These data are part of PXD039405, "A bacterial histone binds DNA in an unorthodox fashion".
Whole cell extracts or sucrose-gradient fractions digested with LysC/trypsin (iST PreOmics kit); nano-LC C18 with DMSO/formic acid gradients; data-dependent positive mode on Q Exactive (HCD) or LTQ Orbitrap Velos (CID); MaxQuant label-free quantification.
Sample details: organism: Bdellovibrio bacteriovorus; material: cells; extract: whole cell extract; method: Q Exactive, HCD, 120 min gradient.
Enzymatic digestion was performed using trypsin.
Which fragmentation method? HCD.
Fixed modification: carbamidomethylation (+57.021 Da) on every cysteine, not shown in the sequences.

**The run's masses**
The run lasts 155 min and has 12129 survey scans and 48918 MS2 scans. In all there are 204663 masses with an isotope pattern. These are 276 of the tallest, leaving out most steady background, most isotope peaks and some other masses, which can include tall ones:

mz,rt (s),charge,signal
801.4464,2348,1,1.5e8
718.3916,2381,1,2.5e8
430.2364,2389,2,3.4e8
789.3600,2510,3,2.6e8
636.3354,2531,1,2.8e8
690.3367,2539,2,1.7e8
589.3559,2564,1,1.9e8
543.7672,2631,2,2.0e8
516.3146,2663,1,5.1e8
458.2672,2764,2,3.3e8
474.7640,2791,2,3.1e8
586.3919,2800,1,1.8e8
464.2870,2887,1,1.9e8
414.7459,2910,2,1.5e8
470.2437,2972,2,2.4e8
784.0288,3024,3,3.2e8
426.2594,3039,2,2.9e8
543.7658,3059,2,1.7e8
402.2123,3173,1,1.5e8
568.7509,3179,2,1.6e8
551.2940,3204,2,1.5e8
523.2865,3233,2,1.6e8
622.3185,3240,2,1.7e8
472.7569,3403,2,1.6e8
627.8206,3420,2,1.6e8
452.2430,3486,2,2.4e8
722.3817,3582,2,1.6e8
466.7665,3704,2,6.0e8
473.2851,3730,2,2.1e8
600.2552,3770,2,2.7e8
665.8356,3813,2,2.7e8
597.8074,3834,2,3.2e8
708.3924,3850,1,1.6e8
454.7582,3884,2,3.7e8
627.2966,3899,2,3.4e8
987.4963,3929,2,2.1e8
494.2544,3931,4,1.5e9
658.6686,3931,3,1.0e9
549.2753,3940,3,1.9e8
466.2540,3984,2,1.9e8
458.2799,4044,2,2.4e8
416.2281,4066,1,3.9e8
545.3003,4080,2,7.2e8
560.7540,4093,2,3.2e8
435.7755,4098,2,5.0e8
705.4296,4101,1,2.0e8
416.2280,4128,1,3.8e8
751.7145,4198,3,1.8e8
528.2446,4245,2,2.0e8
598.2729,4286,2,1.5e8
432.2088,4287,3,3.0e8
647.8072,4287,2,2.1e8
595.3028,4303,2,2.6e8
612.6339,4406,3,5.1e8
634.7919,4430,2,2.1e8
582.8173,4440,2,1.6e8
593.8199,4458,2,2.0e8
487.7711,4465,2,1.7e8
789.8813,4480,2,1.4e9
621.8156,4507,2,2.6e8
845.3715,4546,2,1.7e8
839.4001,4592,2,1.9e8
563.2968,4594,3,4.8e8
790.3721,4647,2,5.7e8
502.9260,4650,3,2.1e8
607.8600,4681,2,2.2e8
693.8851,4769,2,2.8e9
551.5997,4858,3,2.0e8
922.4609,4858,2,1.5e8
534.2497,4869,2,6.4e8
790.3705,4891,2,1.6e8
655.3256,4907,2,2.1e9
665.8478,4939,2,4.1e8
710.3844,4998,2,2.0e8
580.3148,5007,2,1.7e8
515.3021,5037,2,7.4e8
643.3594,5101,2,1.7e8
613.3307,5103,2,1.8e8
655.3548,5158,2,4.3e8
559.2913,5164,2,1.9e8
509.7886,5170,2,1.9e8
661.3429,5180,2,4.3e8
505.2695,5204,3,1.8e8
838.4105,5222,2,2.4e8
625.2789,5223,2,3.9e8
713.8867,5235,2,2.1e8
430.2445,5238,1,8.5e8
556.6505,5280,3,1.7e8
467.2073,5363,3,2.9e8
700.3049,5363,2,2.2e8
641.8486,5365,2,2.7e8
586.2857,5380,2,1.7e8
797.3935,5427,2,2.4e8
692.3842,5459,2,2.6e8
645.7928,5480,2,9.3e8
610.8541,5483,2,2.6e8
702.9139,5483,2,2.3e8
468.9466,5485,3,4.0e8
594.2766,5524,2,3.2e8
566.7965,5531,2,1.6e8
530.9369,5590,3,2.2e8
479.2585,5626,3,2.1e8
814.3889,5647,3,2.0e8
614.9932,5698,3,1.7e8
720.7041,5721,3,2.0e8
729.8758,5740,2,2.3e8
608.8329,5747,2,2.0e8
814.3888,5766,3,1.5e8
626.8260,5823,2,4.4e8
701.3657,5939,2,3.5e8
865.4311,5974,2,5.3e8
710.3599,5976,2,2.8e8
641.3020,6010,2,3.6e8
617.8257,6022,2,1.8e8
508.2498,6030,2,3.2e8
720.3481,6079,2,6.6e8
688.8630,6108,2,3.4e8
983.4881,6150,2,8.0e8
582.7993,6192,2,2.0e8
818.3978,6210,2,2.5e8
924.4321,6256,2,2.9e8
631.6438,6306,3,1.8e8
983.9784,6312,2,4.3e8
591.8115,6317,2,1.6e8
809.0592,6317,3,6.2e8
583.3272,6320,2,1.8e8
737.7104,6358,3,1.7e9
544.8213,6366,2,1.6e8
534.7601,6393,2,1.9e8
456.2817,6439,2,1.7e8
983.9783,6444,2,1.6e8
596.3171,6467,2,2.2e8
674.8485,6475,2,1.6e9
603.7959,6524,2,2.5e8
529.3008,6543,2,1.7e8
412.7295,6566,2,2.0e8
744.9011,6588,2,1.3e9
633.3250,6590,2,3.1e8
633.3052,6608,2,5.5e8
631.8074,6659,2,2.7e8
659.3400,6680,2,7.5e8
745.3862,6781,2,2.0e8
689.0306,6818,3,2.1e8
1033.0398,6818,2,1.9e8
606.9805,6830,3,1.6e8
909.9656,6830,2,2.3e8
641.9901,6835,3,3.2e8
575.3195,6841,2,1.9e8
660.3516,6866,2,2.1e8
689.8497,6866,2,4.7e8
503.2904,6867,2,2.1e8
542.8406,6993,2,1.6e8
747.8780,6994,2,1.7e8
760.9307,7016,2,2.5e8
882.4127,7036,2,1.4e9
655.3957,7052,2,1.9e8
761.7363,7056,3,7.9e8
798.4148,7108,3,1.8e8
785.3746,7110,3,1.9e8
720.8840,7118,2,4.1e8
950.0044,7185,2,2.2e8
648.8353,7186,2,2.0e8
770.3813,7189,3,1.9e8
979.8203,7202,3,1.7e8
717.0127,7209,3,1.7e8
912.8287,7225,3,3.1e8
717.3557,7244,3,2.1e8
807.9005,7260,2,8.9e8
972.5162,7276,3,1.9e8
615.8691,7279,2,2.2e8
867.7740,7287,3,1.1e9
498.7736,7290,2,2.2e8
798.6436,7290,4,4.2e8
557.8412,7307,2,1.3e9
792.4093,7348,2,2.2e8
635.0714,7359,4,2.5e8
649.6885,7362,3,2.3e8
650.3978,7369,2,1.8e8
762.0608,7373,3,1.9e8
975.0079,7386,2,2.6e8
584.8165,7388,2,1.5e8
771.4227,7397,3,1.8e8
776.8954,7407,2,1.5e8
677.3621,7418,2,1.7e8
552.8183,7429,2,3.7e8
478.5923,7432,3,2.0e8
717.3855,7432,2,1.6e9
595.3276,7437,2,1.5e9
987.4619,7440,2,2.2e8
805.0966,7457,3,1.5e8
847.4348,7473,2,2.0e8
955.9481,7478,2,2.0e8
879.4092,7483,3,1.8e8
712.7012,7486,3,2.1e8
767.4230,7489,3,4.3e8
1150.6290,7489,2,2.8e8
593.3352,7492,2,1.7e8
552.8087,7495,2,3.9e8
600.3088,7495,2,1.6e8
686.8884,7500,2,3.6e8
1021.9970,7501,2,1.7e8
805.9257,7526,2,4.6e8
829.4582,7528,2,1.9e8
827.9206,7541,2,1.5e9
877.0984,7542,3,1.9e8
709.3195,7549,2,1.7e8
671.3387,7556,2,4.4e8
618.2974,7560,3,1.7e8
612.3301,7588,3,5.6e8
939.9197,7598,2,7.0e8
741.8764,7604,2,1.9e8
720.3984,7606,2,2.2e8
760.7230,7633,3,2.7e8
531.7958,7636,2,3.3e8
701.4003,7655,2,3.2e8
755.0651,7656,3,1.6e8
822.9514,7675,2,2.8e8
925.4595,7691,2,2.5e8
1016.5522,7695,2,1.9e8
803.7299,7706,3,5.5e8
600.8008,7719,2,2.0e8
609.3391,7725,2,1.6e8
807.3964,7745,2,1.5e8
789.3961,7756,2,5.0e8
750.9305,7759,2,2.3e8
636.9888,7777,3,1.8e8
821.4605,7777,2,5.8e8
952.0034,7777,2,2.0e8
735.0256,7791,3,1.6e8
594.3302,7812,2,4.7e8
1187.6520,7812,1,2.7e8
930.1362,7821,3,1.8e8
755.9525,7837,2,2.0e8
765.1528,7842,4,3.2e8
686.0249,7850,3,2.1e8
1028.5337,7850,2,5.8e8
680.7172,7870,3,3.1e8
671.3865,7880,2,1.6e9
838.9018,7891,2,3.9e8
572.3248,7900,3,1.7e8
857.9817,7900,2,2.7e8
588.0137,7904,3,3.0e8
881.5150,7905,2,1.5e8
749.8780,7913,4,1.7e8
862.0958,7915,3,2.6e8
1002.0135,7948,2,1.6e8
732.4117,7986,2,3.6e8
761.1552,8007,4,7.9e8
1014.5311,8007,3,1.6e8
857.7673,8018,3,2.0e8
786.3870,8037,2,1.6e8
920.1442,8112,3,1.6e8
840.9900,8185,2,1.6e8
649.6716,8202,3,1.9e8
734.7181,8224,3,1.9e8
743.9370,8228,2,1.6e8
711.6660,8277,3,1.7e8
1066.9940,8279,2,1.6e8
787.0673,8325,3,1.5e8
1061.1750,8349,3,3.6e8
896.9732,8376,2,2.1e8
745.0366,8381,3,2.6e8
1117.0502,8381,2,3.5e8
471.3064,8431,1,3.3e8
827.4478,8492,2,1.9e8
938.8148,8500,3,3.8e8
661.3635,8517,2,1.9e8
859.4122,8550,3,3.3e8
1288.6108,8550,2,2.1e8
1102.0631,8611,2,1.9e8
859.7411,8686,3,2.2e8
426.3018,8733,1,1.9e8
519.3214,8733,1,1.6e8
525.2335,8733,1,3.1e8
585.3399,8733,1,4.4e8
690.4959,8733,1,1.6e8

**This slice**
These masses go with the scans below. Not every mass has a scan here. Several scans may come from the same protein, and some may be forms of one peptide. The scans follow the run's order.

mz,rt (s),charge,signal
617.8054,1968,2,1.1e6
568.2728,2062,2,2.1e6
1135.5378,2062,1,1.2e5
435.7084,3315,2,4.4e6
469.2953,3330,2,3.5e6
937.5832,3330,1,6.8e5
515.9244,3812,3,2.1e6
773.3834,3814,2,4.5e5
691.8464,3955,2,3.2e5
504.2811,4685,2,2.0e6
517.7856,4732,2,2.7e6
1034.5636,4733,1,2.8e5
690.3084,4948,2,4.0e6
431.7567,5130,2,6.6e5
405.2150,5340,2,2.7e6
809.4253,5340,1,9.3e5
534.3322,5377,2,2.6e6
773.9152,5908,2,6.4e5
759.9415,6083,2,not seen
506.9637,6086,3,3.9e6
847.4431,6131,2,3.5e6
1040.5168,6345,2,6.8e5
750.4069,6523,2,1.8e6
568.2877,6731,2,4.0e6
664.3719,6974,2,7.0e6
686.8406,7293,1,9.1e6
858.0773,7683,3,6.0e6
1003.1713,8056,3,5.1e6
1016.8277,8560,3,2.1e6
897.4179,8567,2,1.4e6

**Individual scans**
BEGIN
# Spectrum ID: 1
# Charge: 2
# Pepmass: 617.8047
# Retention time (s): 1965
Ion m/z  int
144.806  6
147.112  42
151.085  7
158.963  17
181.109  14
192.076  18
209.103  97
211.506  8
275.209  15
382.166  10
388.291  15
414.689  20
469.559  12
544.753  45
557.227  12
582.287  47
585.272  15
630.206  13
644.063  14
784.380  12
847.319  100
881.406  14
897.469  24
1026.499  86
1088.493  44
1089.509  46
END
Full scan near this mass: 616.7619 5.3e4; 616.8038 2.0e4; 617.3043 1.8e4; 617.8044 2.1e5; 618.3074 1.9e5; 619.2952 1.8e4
Assignment: unknown

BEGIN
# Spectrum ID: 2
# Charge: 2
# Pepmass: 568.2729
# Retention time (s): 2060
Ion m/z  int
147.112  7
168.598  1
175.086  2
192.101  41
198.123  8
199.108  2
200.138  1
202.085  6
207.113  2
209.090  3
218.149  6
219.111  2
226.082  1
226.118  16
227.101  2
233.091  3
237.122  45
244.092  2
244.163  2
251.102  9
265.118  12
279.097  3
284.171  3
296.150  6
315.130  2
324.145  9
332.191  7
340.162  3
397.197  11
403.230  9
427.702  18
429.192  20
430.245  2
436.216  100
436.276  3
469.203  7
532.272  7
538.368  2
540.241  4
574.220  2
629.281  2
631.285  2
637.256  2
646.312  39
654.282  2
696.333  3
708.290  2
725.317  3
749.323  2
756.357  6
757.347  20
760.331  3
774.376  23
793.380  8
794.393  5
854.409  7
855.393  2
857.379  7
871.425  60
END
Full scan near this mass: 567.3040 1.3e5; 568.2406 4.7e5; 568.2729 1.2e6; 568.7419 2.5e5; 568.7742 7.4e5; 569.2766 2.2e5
Assignment: YTPQNEANAK - firm, 99%
Source protein: histidine kinase (pilS, Q6MMW1)
Marked peaks:
ion	m/z
y1	147.112
y2	218.149
y3	332.191
y4	403.230
y5	532.272
y6	646.312
y7	774.376
y8	871.425
y8 2+	436.216
b2	265.118
y2-H2O	200.138
y6-NH3	629.281
y7-H2O	756.357
y7-NH3	757.347
y8-NH3 2+	427.702
a2	237.122
int PQ-CO	198.123
int TP	199.108
int NE-H2O	226.082
int PQ	226.118
int NE	244.092
int NEA	315.130
int PQN	340.162
int PQNE	469.203
int PQNEA	540.241
int PQNEAN	654.282

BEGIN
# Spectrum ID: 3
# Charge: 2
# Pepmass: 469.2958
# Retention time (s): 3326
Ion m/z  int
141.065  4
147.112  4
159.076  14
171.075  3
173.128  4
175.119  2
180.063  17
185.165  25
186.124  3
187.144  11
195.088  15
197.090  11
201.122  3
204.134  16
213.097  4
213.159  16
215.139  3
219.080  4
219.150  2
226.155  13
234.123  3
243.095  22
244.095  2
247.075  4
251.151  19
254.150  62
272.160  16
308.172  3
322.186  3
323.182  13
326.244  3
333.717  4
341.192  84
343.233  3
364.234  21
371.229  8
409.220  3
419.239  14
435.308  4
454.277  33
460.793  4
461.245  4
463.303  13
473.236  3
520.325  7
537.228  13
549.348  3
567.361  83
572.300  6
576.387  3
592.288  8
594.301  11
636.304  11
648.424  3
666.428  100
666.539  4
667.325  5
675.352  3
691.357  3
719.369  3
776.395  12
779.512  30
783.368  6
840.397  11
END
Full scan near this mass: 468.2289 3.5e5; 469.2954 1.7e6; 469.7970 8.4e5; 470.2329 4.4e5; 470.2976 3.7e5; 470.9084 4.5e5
Assignment: GTIVLLHGK - firm, 99%
Source protein: Probable hydrolytic enzyme (Bd0873, Q6MPI1)
Marked peaks:
ion	m/z
y1	147.112
y2	204.134
y3	341.192
y4	454.277
y5	567.361
y6	666.428
y6 2+	333.717
y7	779.512
b2	159.076
b3	272.160
b4	371.229
y2-H2O	186.124
y3-H2O	323.182
b2-H2O	141.065
b3-H2O	254.150
a4	343.233
int IV-CO	185.165
int TI-CO	187.144
int HG	195.088
int IV	213.159
int TI	215.139
int LH	251.151
int LHG	308.172
int IVL	326.244
int LLH	364.234
int VLLH	463.303

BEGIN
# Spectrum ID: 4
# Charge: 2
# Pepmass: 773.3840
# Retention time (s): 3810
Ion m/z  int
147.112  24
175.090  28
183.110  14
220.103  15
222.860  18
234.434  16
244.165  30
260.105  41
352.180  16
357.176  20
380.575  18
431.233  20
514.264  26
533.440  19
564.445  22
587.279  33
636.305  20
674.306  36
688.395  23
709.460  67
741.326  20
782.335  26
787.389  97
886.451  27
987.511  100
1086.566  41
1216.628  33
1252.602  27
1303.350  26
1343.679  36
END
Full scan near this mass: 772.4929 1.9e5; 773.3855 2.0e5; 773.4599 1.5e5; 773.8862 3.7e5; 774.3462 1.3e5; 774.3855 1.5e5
Assignment: AMGAEVTVLSHSESK - firm, 99%
Source protein: NADP-dependent alcohol dehydrogenase (adhA, Q6MPF5)
Marked peaks:
ion	m/z
y1	147.112
y5	587.279
y6	674.306
y7	787.389
y8	886.451
y9	987.511
y10	1086.566
y13	1343.679
b3	260.105
a2	175.090
int GAEV	357.176

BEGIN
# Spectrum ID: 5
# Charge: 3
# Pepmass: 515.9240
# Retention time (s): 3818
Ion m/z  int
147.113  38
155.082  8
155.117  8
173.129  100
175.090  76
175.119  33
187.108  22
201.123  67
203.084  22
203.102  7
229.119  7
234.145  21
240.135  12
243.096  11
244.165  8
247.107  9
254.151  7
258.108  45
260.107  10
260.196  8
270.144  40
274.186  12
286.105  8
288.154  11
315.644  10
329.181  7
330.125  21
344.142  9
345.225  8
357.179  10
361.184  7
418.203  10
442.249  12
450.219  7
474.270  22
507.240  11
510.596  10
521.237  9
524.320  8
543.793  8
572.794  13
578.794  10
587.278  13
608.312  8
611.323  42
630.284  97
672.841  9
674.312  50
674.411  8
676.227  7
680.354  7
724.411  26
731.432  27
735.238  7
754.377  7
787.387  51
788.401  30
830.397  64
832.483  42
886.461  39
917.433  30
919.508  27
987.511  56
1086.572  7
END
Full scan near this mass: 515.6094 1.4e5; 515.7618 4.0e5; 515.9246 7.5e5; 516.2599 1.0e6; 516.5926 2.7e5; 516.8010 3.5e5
The same neutral mass as scan 4, at another charge and at about the same time. Recurring here: that scan's b3, y1, y5, y6, y7, y8, y9 and y10.
Assignment: AMGAEVTVLSHSESK - firm, 99%
Source protein: NADP-dependent alcohol dehydrogenase (adhA, Q6MPF5)
Marked peaks:
ion	m/z
y1	147.113
y2	234.145
y4	450.219
y5	587.278
y6	674.312
y7	787.387
y8	886.461
y9	987.511
y10	1086.572
y10 2+	543.793
y11 2+	608.312
b2	203.084
b3	260.107
a2	175.090
int GAE	258.108
int GAEV	357.179
Likely co-fragmented peptide: SISIPDQDR, 2+, precursor 515.76. Ions: y1 175.119, b2 201.123, b3 288.154, y3 418.203, y5 630.284, y7 830.397

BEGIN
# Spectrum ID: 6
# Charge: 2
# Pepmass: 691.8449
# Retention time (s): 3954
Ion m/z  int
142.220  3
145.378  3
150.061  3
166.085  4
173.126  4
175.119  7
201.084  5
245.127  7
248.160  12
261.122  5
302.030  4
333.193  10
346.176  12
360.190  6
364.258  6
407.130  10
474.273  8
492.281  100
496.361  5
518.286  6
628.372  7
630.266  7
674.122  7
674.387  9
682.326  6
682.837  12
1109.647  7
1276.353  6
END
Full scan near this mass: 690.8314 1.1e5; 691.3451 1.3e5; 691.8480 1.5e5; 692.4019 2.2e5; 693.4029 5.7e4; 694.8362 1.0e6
Assignment: not identified

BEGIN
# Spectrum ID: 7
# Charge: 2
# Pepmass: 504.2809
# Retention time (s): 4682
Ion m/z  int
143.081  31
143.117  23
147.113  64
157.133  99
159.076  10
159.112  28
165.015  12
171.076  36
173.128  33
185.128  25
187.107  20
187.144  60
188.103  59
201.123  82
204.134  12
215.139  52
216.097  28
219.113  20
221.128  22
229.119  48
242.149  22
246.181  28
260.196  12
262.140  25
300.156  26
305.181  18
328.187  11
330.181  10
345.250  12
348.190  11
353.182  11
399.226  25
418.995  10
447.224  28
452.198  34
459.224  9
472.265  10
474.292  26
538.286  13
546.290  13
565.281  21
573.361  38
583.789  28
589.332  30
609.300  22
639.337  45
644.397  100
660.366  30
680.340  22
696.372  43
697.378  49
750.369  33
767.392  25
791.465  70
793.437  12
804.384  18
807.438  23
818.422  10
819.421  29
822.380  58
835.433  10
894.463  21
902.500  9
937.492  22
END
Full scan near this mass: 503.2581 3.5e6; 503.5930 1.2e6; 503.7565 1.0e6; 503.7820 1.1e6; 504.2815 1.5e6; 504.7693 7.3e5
Assignment: LSFALQNSK - firm, 99%
Source protein: histidine kinase (pilS, Q6MMW1)
Marked peaks:
ion	m/z
y1	147.113
y5	589.332
y7	807.438
y8	894.463
b2	201.123
b3	348.190
b6	660.366
y4-NH3	459.224
b3-H2O	330.181
a2	173.128
Likely co-fragmented peptide: AGLQTYLDK, 2+, precursor 504.77. Ions: b3 242.149, y2 262.140, y4 538.286, y5 639.337, y6 767.392, y8 937.492

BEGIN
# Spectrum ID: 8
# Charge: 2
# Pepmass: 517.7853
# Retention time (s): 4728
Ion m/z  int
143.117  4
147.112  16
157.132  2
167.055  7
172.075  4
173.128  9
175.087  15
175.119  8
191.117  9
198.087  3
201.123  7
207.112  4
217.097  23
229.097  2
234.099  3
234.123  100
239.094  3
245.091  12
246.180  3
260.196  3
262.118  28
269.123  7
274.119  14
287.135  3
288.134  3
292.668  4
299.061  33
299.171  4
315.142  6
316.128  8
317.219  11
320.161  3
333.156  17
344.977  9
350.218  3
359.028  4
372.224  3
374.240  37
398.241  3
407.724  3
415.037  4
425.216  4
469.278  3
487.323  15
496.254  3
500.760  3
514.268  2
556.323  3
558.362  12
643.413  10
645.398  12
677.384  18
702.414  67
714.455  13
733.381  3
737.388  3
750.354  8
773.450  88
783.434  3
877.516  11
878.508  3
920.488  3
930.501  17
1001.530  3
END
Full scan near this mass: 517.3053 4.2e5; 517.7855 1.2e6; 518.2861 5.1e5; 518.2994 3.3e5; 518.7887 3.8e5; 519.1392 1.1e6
Assignment: NFAGSAIGGLK - firm, 99%
Source protein: NADP-dependent alcohol dehydrogenase (adhA, Q6MPF5)
Marked peaks:
ion	m/z
y1	147.112
y2	260.196
y3	317.219
y4	374.240
y5	487.323
y6	558.362
y7	645.398
y8	702.414
y9	773.450
b2	262.118
b3	333.156
b2-NH3	245.091
b3-H2O	315.142
b3-NH3	316.128
a2	234.123
int AGSA	287.135
int AIGG	299.171

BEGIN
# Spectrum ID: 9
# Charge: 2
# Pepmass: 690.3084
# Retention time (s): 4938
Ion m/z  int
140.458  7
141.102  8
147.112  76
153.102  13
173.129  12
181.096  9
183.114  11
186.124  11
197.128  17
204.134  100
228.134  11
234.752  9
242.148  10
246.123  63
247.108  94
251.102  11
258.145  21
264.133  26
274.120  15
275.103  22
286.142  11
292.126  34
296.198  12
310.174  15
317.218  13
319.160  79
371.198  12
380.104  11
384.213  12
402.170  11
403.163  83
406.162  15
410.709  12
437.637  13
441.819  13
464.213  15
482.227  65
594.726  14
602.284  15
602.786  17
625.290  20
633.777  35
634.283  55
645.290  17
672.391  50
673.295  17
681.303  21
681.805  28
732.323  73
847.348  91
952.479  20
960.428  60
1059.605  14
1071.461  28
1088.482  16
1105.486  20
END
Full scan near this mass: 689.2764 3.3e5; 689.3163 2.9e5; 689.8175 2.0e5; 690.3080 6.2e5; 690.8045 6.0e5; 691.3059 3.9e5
Assignment: QYQLDSYYDGK - firm, 99%
Source protein: Probable hydrolytic enzyme (Bd0873, Q6MPI1)
Marked peaks:
ion	m/z
y1	147.112
y2	204.134
y3	319.160
y4	482.227
y5	645.290
y6	732.323
y7	847.348
y8	960.428
y9	1088.482
b2	292.126
y2-H2O	186.124
y4-H2O	464.213
y9-NH3	1071.461
b2-H2O	274.120
b2-NH3	275.103
b3-H2O	402.170
b3-NH3	403.163
a2	264.133
precursor-H2O 2+	681.303
precursor-NH3 2+	681.805
int QL	242.148
int SY	251.102

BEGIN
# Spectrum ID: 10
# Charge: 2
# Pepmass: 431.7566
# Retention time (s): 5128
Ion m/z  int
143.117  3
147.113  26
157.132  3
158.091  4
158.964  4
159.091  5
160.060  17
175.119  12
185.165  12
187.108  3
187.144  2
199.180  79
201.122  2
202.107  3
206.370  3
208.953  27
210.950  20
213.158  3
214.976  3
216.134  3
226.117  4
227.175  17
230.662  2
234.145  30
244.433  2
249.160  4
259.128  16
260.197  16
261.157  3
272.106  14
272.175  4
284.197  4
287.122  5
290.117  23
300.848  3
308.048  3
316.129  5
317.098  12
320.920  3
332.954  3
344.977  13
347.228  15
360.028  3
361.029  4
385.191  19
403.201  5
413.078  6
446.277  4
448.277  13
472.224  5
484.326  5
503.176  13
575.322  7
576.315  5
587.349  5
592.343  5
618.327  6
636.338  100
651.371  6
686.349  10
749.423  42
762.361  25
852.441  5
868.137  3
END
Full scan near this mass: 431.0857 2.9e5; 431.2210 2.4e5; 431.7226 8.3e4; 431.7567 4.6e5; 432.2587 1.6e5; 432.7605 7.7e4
Assignment: ILGMTLSK - firm, 99%
Source protein: histidine kinase (pilS, Q6MMW1)
Marked peaks:
ion	m/z
y1	147.113
y2	234.145
y3	347.228
y4	448.277
y6	636.338
y7	749.423
b2	227.175
b3	284.197
y2-H2O	216.134
y6-H2O	618.327
a2	199.180
int LS	201.122
int GMT-H2O	272.106
int GMT	290.117
int LGMT	403.201

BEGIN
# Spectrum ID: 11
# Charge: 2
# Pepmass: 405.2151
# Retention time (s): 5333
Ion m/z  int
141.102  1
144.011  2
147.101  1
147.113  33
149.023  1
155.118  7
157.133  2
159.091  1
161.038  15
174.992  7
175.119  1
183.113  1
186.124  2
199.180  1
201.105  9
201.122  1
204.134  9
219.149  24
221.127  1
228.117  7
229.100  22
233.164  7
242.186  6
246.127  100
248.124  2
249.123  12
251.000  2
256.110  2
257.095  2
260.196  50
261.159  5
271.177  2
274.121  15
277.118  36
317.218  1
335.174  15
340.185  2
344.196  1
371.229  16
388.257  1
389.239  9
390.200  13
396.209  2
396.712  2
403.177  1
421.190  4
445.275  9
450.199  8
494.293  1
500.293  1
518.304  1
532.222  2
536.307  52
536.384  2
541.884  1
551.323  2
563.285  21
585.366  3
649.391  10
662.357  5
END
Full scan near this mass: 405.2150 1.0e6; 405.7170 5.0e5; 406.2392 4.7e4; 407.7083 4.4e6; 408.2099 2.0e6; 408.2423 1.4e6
Assignment: FVLDMGK - firm, 99%
Source protein: NADP-dependent alcohol dehydrogenase (adhA, Q6MPF5)
Marked peaks:
ion	m/z
y1	147.113
y2	204.134
y3	335.174
y4	450.199
y5	563.285
y6	662.357
y2-H2O	186.124
a2	219.149
precursor-H2O 2+	396.209
precursor-H2O 2+ isotope	396.712

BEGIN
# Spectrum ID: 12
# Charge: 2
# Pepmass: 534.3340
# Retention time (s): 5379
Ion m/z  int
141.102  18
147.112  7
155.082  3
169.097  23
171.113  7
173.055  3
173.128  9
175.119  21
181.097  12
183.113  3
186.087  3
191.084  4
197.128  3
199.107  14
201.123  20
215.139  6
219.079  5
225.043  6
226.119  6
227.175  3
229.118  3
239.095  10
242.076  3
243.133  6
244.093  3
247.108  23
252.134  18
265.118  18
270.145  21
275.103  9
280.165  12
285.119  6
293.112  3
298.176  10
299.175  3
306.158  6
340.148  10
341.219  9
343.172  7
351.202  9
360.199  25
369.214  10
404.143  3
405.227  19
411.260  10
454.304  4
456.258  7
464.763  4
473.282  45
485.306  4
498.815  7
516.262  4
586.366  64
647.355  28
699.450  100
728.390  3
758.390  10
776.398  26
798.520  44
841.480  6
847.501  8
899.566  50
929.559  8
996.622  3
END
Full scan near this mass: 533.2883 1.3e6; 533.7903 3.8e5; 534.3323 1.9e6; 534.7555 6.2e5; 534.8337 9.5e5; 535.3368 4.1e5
Assignment: APTVLIIGQR - firm, 99%
Source protein: Probable hydrolytic enzyme (Bd0873, Q6MPI1)
Marked peaks:
ion	m/z
y1	175.119
y3	360.199
y4	473.282
y5	586.366
y6	699.450
y7	798.520
y8	899.566
y9	996.622
y9 2+	498.815
b2	169.097
b3	270.145
b4	369.214
y3-NH3	343.172
y4-NH3	456.258
b3-H2O	252.134
b4-H2O	351.202
a2	141.102
a4	341.219
int IG	171.113
int TV-CO	173.128
int PT-H2O	181.097
int TV-H2O	183.113
int GQ	186.087
int PT	199.107
int TV	201.123
int LI	227.175
int PTV-H2O	280.165
int PTV	298.176
int PTVL	411.260

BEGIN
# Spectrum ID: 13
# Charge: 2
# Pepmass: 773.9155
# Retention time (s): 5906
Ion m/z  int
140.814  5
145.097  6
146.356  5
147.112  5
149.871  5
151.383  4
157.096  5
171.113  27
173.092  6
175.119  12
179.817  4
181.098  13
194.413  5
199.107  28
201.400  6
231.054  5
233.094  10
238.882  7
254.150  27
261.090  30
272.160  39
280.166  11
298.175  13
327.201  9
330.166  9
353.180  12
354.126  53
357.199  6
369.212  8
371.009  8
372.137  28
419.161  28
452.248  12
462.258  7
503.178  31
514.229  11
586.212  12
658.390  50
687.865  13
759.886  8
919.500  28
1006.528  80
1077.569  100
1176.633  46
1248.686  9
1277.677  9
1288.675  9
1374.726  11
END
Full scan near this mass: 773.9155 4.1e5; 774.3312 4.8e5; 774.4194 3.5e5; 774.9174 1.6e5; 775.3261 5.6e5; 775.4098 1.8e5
Assignment: TAPTVASFNPVTSVR - firm, 99%
Source protein: Cell wall surface anchor family protein (Bd1449, Q6MN16)
Marked peaks:
ion	m/z
y1	175.119
y4	462.258
y6	658.390
y8	919.500
y9	1006.528
y10	1077.569
y11	1176.633
y12	1277.677
y13	1374.726
y13 2+	687.865
b2	173.092
b4-H2O	353.180
b5-H2O	452.248
a2	145.097
int VA	171.113
int PT-H2O	181.098
int PT	199.107
int TVA-H2O	254.150
int TVA	272.160
int PTV-H2O	280.166
int PTV	298.175
int APTV	369.212

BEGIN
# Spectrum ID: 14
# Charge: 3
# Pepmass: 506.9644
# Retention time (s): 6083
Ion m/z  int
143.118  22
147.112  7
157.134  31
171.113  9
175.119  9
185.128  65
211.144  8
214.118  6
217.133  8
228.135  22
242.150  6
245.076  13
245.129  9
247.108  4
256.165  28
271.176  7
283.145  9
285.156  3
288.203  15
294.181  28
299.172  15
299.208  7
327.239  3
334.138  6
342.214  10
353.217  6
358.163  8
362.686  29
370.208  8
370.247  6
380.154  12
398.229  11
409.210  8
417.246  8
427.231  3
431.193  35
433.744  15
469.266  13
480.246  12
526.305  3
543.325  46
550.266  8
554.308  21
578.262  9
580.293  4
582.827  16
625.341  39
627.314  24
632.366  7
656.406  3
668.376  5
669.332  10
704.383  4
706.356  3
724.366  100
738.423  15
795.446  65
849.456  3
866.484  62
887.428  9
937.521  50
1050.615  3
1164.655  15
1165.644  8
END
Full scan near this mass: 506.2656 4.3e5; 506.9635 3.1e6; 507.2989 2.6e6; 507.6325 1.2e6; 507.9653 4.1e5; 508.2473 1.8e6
Assignment: LAAVGGLAAGIAHEIR - firm, 99%
Source protein: histidine kinase (pilS, Q6MMW1)
Marked peaks:
ion	m/z
y1	175.119
y2	288.203
y3	417.246
y4	554.308
y5	625.341
y6	738.423
y7	795.446
y7 2+	398.229
y8	866.484
y8 2+	433.744
y9	937.521
y9 2+	469.266
y10	1050.615
y12	1164.655
y12 2+	582.827
y13 2+	632.366
b2	185.128
b3	256.165
y2-NH3	271.176
y8-NH3	849.456
a2	157.134
int AV-CO	143.118
int AV	171.113
int VGG	214.118
int AVG	228.135
int AAV	242.150
int AVGG	285.156
int AAVG	299.172

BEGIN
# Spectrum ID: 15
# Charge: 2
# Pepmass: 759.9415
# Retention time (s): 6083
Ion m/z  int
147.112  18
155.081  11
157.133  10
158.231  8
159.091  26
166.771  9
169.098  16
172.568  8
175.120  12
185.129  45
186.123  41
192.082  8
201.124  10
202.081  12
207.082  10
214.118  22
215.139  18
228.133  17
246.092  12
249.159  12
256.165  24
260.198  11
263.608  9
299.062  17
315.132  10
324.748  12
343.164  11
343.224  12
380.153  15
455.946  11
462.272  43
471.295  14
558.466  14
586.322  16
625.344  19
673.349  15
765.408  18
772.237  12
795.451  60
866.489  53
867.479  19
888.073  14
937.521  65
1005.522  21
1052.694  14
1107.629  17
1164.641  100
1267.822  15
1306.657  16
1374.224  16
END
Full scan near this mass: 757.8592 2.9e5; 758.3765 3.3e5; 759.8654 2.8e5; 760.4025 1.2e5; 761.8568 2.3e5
Same neutral mass as scan 14, in a different charge state and at about the same time. The peaks in common include that scan's b2, b3, y1, y5, y7, y8, y9 and y12.
Assignment: LAAVGGLAAGIAHEIR - firm, 99%
Source protein: histidine kinase (pilS, Q6MMW1)
Marked peaks:
ion	m/z
y1	175.120
y5	625.344
y7	795.451
y8	866.489
y9	937.521
y11	1107.629
y12	1164.641
b2	185.129
b3	256.165
a2	157.133
int VGG	214.118
int AVG	228.133

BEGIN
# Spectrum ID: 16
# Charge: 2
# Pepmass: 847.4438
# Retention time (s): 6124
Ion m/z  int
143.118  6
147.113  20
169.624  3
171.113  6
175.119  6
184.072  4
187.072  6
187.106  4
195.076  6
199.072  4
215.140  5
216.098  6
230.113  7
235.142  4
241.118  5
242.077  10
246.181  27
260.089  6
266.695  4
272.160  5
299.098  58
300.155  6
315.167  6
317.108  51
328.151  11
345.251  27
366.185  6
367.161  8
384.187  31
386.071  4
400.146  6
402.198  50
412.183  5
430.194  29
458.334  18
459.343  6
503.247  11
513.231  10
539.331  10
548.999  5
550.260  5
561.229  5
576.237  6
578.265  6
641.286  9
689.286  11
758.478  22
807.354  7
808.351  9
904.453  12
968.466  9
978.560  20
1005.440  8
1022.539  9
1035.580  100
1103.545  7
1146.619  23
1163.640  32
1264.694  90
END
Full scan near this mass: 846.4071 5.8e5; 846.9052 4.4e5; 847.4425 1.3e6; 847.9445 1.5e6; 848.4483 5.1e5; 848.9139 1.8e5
Assignment: DGSGITQGGYSNVIVVK - firm, 99%
Source protein: NADP-dependent alcohol dehydrogenase (adhA, Q6MPF5)
Marked peaks:
ion	m/z
y1	147.113
y2	246.181
y3	345.251
y4	458.334
y7	758.478
y9	978.560
y10	1035.580
y11	1163.640
y12	1264.694
b3	260.089
b4	317.108
b5	430.194
y11-NH3	1146.619
b3-H2O	242.077
b4-H2O	299.098
b5-H2O	412.183
b6-H2O	513.231
b7-H2O	641.286
a5	402.198
int GI-CO	143.118
int GI	171.113
int IT	215.140
int TQ	230.113
int GIT	272.160
int GSGI	315.167

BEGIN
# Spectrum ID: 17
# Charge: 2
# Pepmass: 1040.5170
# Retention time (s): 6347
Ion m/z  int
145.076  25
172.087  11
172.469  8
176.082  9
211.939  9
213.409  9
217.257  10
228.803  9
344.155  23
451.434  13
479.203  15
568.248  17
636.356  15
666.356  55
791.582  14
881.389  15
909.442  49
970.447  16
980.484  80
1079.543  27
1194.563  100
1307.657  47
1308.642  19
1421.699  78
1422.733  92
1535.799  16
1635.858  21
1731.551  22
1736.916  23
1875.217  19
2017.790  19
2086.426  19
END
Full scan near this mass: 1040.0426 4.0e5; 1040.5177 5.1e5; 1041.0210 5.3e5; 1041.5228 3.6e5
Assignment: TNQTTLNIDVAGADVQTYR - firm, 99%
Source protein: Cell wall surface anchor family protein (Bd1449, Q6MN16)
Marked peaks:
ion	m/z
y5	666.356
y8	909.442
y9	980.484
y10	1079.543
y11	1194.563
y12	1307.657
y13	1421.699
y15	1635.858
b3	344.155

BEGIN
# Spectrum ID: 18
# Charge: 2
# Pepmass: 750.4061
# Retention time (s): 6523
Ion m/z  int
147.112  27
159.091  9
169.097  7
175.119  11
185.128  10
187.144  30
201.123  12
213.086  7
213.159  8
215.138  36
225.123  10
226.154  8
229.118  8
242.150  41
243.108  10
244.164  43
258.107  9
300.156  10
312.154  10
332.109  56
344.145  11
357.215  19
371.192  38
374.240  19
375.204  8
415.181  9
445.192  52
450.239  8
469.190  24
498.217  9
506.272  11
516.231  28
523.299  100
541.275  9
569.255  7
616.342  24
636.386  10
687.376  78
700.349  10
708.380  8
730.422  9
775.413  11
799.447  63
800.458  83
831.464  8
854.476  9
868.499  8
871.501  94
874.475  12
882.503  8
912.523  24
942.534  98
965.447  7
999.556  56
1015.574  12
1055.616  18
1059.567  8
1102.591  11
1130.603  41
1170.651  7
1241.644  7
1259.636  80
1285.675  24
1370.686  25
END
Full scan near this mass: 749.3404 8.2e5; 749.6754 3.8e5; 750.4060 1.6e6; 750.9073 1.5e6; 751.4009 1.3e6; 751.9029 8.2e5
Assignment: ITDDLAALANQNLK - firm, 99%
Source protein: Cell wall surface anchor family protein (Bd1449, Q6MN16)
Marked peaks:
ion	m/z
y1	147.112
y3	374.240
y5	616.342
y6	687.376
y7	800.458
y8	871.501
y9	942.534
y10	1055.616
y11	1170.651
y12	1285.675
b2	215.138
b4	445.192
b7	700.349
y3-NH3	357.215
y8-NH3	854.476
b3-H2O	312.154
a2	187.144
int LA	185.128
int DL-CO	201.123
int DL	229.118
int NQ	243.108
int DLA	300.156
int TDD	332.109
int DDL	344.145
int DLAA	371.192
int DDLA	415.181

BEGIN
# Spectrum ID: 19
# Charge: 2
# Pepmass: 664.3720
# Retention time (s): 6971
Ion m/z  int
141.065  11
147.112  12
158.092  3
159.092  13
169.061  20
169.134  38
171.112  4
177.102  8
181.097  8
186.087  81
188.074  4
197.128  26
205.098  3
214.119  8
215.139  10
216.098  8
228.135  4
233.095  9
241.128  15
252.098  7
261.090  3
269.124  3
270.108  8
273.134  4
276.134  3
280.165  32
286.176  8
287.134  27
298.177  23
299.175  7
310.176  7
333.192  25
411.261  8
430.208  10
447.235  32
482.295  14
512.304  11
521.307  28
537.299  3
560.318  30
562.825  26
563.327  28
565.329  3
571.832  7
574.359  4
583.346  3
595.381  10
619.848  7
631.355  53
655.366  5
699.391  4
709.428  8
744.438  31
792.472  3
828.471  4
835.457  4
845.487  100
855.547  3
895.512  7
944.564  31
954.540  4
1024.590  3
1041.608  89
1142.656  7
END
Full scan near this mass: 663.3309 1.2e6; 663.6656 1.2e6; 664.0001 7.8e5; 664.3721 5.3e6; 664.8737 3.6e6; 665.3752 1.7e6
Assignment: LNLGEGIAGWVAK - tentative, 50%; else anything else - tentative, 50%
Source protein: Stage II sporulation protein E (LMANV2_50028, A0AAQ1SPI6, Leptospira interrogans), if the peptide is right
Marked peaks:
ion	m/z
y1	147.112
y5	560.318
y6	631.355
y7	744.438
b2	228.135
precursor-H2O 2+	655.366
immonium W	159.092

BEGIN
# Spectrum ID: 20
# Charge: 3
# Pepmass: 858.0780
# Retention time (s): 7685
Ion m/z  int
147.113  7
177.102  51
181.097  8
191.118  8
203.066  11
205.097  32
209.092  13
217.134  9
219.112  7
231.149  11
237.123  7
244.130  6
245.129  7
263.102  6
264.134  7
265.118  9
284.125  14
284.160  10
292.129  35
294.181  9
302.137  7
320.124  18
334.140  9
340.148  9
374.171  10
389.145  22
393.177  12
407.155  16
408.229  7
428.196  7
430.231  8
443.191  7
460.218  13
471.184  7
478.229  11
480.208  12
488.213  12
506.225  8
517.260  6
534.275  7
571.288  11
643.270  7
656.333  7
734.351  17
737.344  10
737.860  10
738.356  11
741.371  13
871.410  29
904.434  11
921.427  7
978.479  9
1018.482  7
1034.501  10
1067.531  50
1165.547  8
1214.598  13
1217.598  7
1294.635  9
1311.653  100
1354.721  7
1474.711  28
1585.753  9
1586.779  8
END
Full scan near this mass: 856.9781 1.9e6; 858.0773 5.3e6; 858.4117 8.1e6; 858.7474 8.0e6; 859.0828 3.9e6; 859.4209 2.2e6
Assignment: GFDSVLSTYQYPFPVHYYNFK - firm, 99%
Source protein: Probable hydrolytic enzyme (Bd0873, Q6MPI1)
Marked peaks:
ion	m/z
y1	147.113
y2	294.181
y3	408.229
y4	571.288
y5	734.351
y6	871.410
y8	1067.531
y8 2+	534.275
y9	1214.598
y10	1311.653
y10 2+	656.333
y11	1474.711
y11 2+	737.860
b2	205.097
b3	320.124
b4	407.155
b5	506.225
y10-NH3	1294.635
b4-H2O	389.145
b5-H2O	488.213
a2	177.102
a3	292.129
a5	478.229
int DS	203.066
int PF-CO	217.134
int TY-CO	237.123
int PF	245.129
int FD	263.102
int TY	265.118
int DSV-H2O	284.125
int DSV	302.137
int TYQ	393.177
int STYQ	480.208
int PFPVHY	741.371
y11 2+ isotope	738.356

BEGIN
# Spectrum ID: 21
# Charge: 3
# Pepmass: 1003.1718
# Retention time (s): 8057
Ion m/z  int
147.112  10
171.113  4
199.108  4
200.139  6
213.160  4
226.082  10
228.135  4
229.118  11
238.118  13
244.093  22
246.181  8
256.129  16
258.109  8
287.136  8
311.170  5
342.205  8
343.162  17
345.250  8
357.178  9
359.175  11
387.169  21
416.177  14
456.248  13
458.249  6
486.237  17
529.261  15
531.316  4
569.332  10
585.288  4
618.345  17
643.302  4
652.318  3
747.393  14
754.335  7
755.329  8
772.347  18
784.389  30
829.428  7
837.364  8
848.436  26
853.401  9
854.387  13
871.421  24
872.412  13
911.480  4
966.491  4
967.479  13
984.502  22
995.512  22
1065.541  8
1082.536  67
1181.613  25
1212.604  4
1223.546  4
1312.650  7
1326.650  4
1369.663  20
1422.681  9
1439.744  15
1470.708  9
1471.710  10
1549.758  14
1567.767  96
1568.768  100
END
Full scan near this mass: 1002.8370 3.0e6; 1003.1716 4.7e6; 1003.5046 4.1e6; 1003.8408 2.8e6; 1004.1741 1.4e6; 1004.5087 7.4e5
Assignment: SAQELNEVLVENIPTGMVSFTESGEVVK isolated at M+1 - firm, 99%
Source protein: histidine kinase (pilS, Q6MMW1)
Marked peaks:
ion	m/z
y1	147.112
y2	246.181
y3	345.250
y5	531.316
y6	618.345
y7	747.393
y8	848.436
y9	995.512
y10	1082.536
y11	1181.613
y12	1312.650
y13	1369.663
y14	1470.708
y15	1567.767
y15 2+	784.389
b3	287.136
b4	416.177
b5	529.261
b6	643.302
b7	772.347
b8	871.421
b9	984.502
b11	1212.604
b12	1326.650
b13	1439.744
y15-H2O	1549.758
b7-H2O	754.335
b7-NH3	755.329
b8-H2O	853.401
b8-NH3	854.387
b9-H2O	966.491
b9-NH3	967.479
b10-H2O	1065.541
int PT-CO	171.113
int PT	199.108
int LN-CO	200.139
int VL	213.160
int NE-H2O	226.082
int LN	228.135
int EV	229.118
int PTG-H2O	238.118
int NE	244.093
int PTG	256.129
int QE	258.109
int EVL	342.205
int NEV	343.162
int ELN	357.178
int PTGM	387.169
int LNEV	456.248
int PTGMV	486.237
y14 isotope	1471.710
y15 isotope	1568.768

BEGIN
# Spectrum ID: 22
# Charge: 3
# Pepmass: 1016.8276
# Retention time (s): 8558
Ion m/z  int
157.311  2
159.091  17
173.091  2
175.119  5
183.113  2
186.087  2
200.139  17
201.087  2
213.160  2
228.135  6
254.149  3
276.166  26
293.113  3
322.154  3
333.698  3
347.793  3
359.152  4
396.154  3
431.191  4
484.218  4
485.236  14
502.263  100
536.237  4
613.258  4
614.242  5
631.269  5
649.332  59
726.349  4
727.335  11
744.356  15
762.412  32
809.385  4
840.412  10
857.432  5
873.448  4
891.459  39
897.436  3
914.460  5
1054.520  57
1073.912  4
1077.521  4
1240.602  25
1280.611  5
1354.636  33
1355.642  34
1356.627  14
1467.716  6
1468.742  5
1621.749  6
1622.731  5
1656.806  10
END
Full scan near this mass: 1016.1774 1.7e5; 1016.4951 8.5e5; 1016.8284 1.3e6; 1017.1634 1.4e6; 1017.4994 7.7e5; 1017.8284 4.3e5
Assignment: ANSSAAEILGYSDLSTLNWYELFPETR isolated at M+1 - firm, 99%
Source protein: histidine kinase (pilS, Q6MMW1)
Marked peaks:
ion	m/z
y1	175.119
y2	276.166
y4	502.263
y5	649.332
y6	762.412
y7	891.459
y8	1054.520
y9	1240.602
y10	1354.636
y11	1467.716
b2	186.087
b5	431.191
b7	631.269
b8	744.356
b9	857.432
b10	914.460
b11	1077.521
y4-NH3	485.236
y7-H2O	873.448
b6-H2O	484.218
b7-H2O	613.258
b7-NH3	614.242
b8-H2O	726.349
b8-NH3	727.335
b9-NH3	840.412
b10-NH3	897.436
int AE-CO	173.091
int LN-CO	200.139
int AE	201.087
int LN	228.135
int YE	293.113
immonium W	159.091
y10 isotope	1355.642

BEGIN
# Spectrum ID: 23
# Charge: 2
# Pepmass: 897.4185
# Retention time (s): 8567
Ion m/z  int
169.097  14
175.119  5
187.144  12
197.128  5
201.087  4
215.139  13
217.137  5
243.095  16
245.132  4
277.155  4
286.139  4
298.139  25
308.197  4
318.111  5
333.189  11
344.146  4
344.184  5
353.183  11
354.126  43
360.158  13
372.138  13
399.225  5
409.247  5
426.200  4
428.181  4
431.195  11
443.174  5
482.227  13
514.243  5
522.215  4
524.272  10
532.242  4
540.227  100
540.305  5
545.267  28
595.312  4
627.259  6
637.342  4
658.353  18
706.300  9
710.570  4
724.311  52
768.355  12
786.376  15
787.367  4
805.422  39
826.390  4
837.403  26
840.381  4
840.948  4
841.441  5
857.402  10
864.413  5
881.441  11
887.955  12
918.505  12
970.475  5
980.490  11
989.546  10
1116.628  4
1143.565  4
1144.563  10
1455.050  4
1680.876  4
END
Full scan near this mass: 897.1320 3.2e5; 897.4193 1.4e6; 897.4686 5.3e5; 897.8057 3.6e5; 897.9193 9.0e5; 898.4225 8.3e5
Assignment: no reliable match

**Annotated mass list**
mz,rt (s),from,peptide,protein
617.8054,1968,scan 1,unlabelled,-
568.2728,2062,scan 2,YTPQNEANAK,pilS
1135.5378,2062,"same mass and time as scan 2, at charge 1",YTPQNEANAK,pilS
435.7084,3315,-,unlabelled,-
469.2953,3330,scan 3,GTIVLLHGK,Probable hydrolytic enzyme (Q6MPI1)
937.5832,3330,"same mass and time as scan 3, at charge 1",GTIVLLHGK,Probable hydrolytic enzyme (Q6MPI1)
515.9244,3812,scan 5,AMGAEVTVLSHSESK,adhA
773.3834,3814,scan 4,AMGAEVTVLSHSESK,adhA
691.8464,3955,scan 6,unlabelled,-
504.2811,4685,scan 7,LSFALQNSK,pilS
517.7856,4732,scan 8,NFAGSAIGGLK,adhA
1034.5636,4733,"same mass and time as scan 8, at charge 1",NFAGSAIGGLK,adhA
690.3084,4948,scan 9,QYQLDSYYDGK,Probable hydrolytic enzyme (Q6MPI1)
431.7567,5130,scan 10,ILGMTLSK,pilS
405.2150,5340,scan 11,FVLDMGK,adhA
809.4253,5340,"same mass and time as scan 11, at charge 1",FVLDMGK,adhA
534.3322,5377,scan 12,APTVLIIGQR,Probable hydrolytic enzyme (Q6MPI1)
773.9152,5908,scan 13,TAPTVASFNPVTSVR,Cell wall surface anchor family protein (Q6MN16)
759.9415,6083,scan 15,LAAVGGLAAGIAHEIR,pilS
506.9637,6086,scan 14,LAAVGGLAAGIAHEIR,pilS
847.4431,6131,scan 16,DGSGITQGGYSNVIVVK,adhA
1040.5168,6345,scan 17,TNQTTLNIDVAGADVQTYR,Cell wall surface anchor family protein (Q6MN16)
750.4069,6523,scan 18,ITDDLAALANQNLK,Cell wall surface anchor family protein (Q6MN16)
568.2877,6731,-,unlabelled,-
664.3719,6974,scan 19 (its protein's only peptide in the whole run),LNLGEGIAGWVAK (only a guess),"Stage II sporulation protein E (A0AAQ1SPI6), if the peptide is right (rests on one peptide)"
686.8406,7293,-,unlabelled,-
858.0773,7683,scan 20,GFDSVLSTYQYPFPVHYYNFK,Probable hydrolytic enzyme (Q6MPI1)
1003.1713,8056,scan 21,SAQELNEVLVENIPTGMVSFTESGEVVK isolated at M+1,pilS
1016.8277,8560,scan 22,ANSSAAEILGYSDLSTLNWYELFPETR isolated at M+1,pilS
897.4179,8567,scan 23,unlabelled,-

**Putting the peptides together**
- Scans 2, 7, 10, 14, 15, 21 and 22: 6 peptides of histidine kinase (pilS, Q6MMW1). These scans cover residues 3-11, 191-245, 257-274 and 308-323 of its 525 residues.
- Scans 3, 9, 12 and 20: 4 peptides of Probable hydrolytic enzyme (Bd0873, Q6MPI1). These scans cover residues 32-52, 74-82, 206-216 and 265-274 of its 337 residues.
- Scans 4, 5, 8, 11 and 16: 4 peptides of NADP-dependent alcohol dehydrogenase (adhA, Q6MPF5). These scans cover residues 122-138, 197-211, 289-299 and 341-347 of its 348 residues.
- Scans 13, 17 and 18: 3 peptides of Cell wall surface anchor family protein (Bd1449, Q6MN16). These scans cover residues 319-332, 567-581 and 919-937 of its 2576 residues.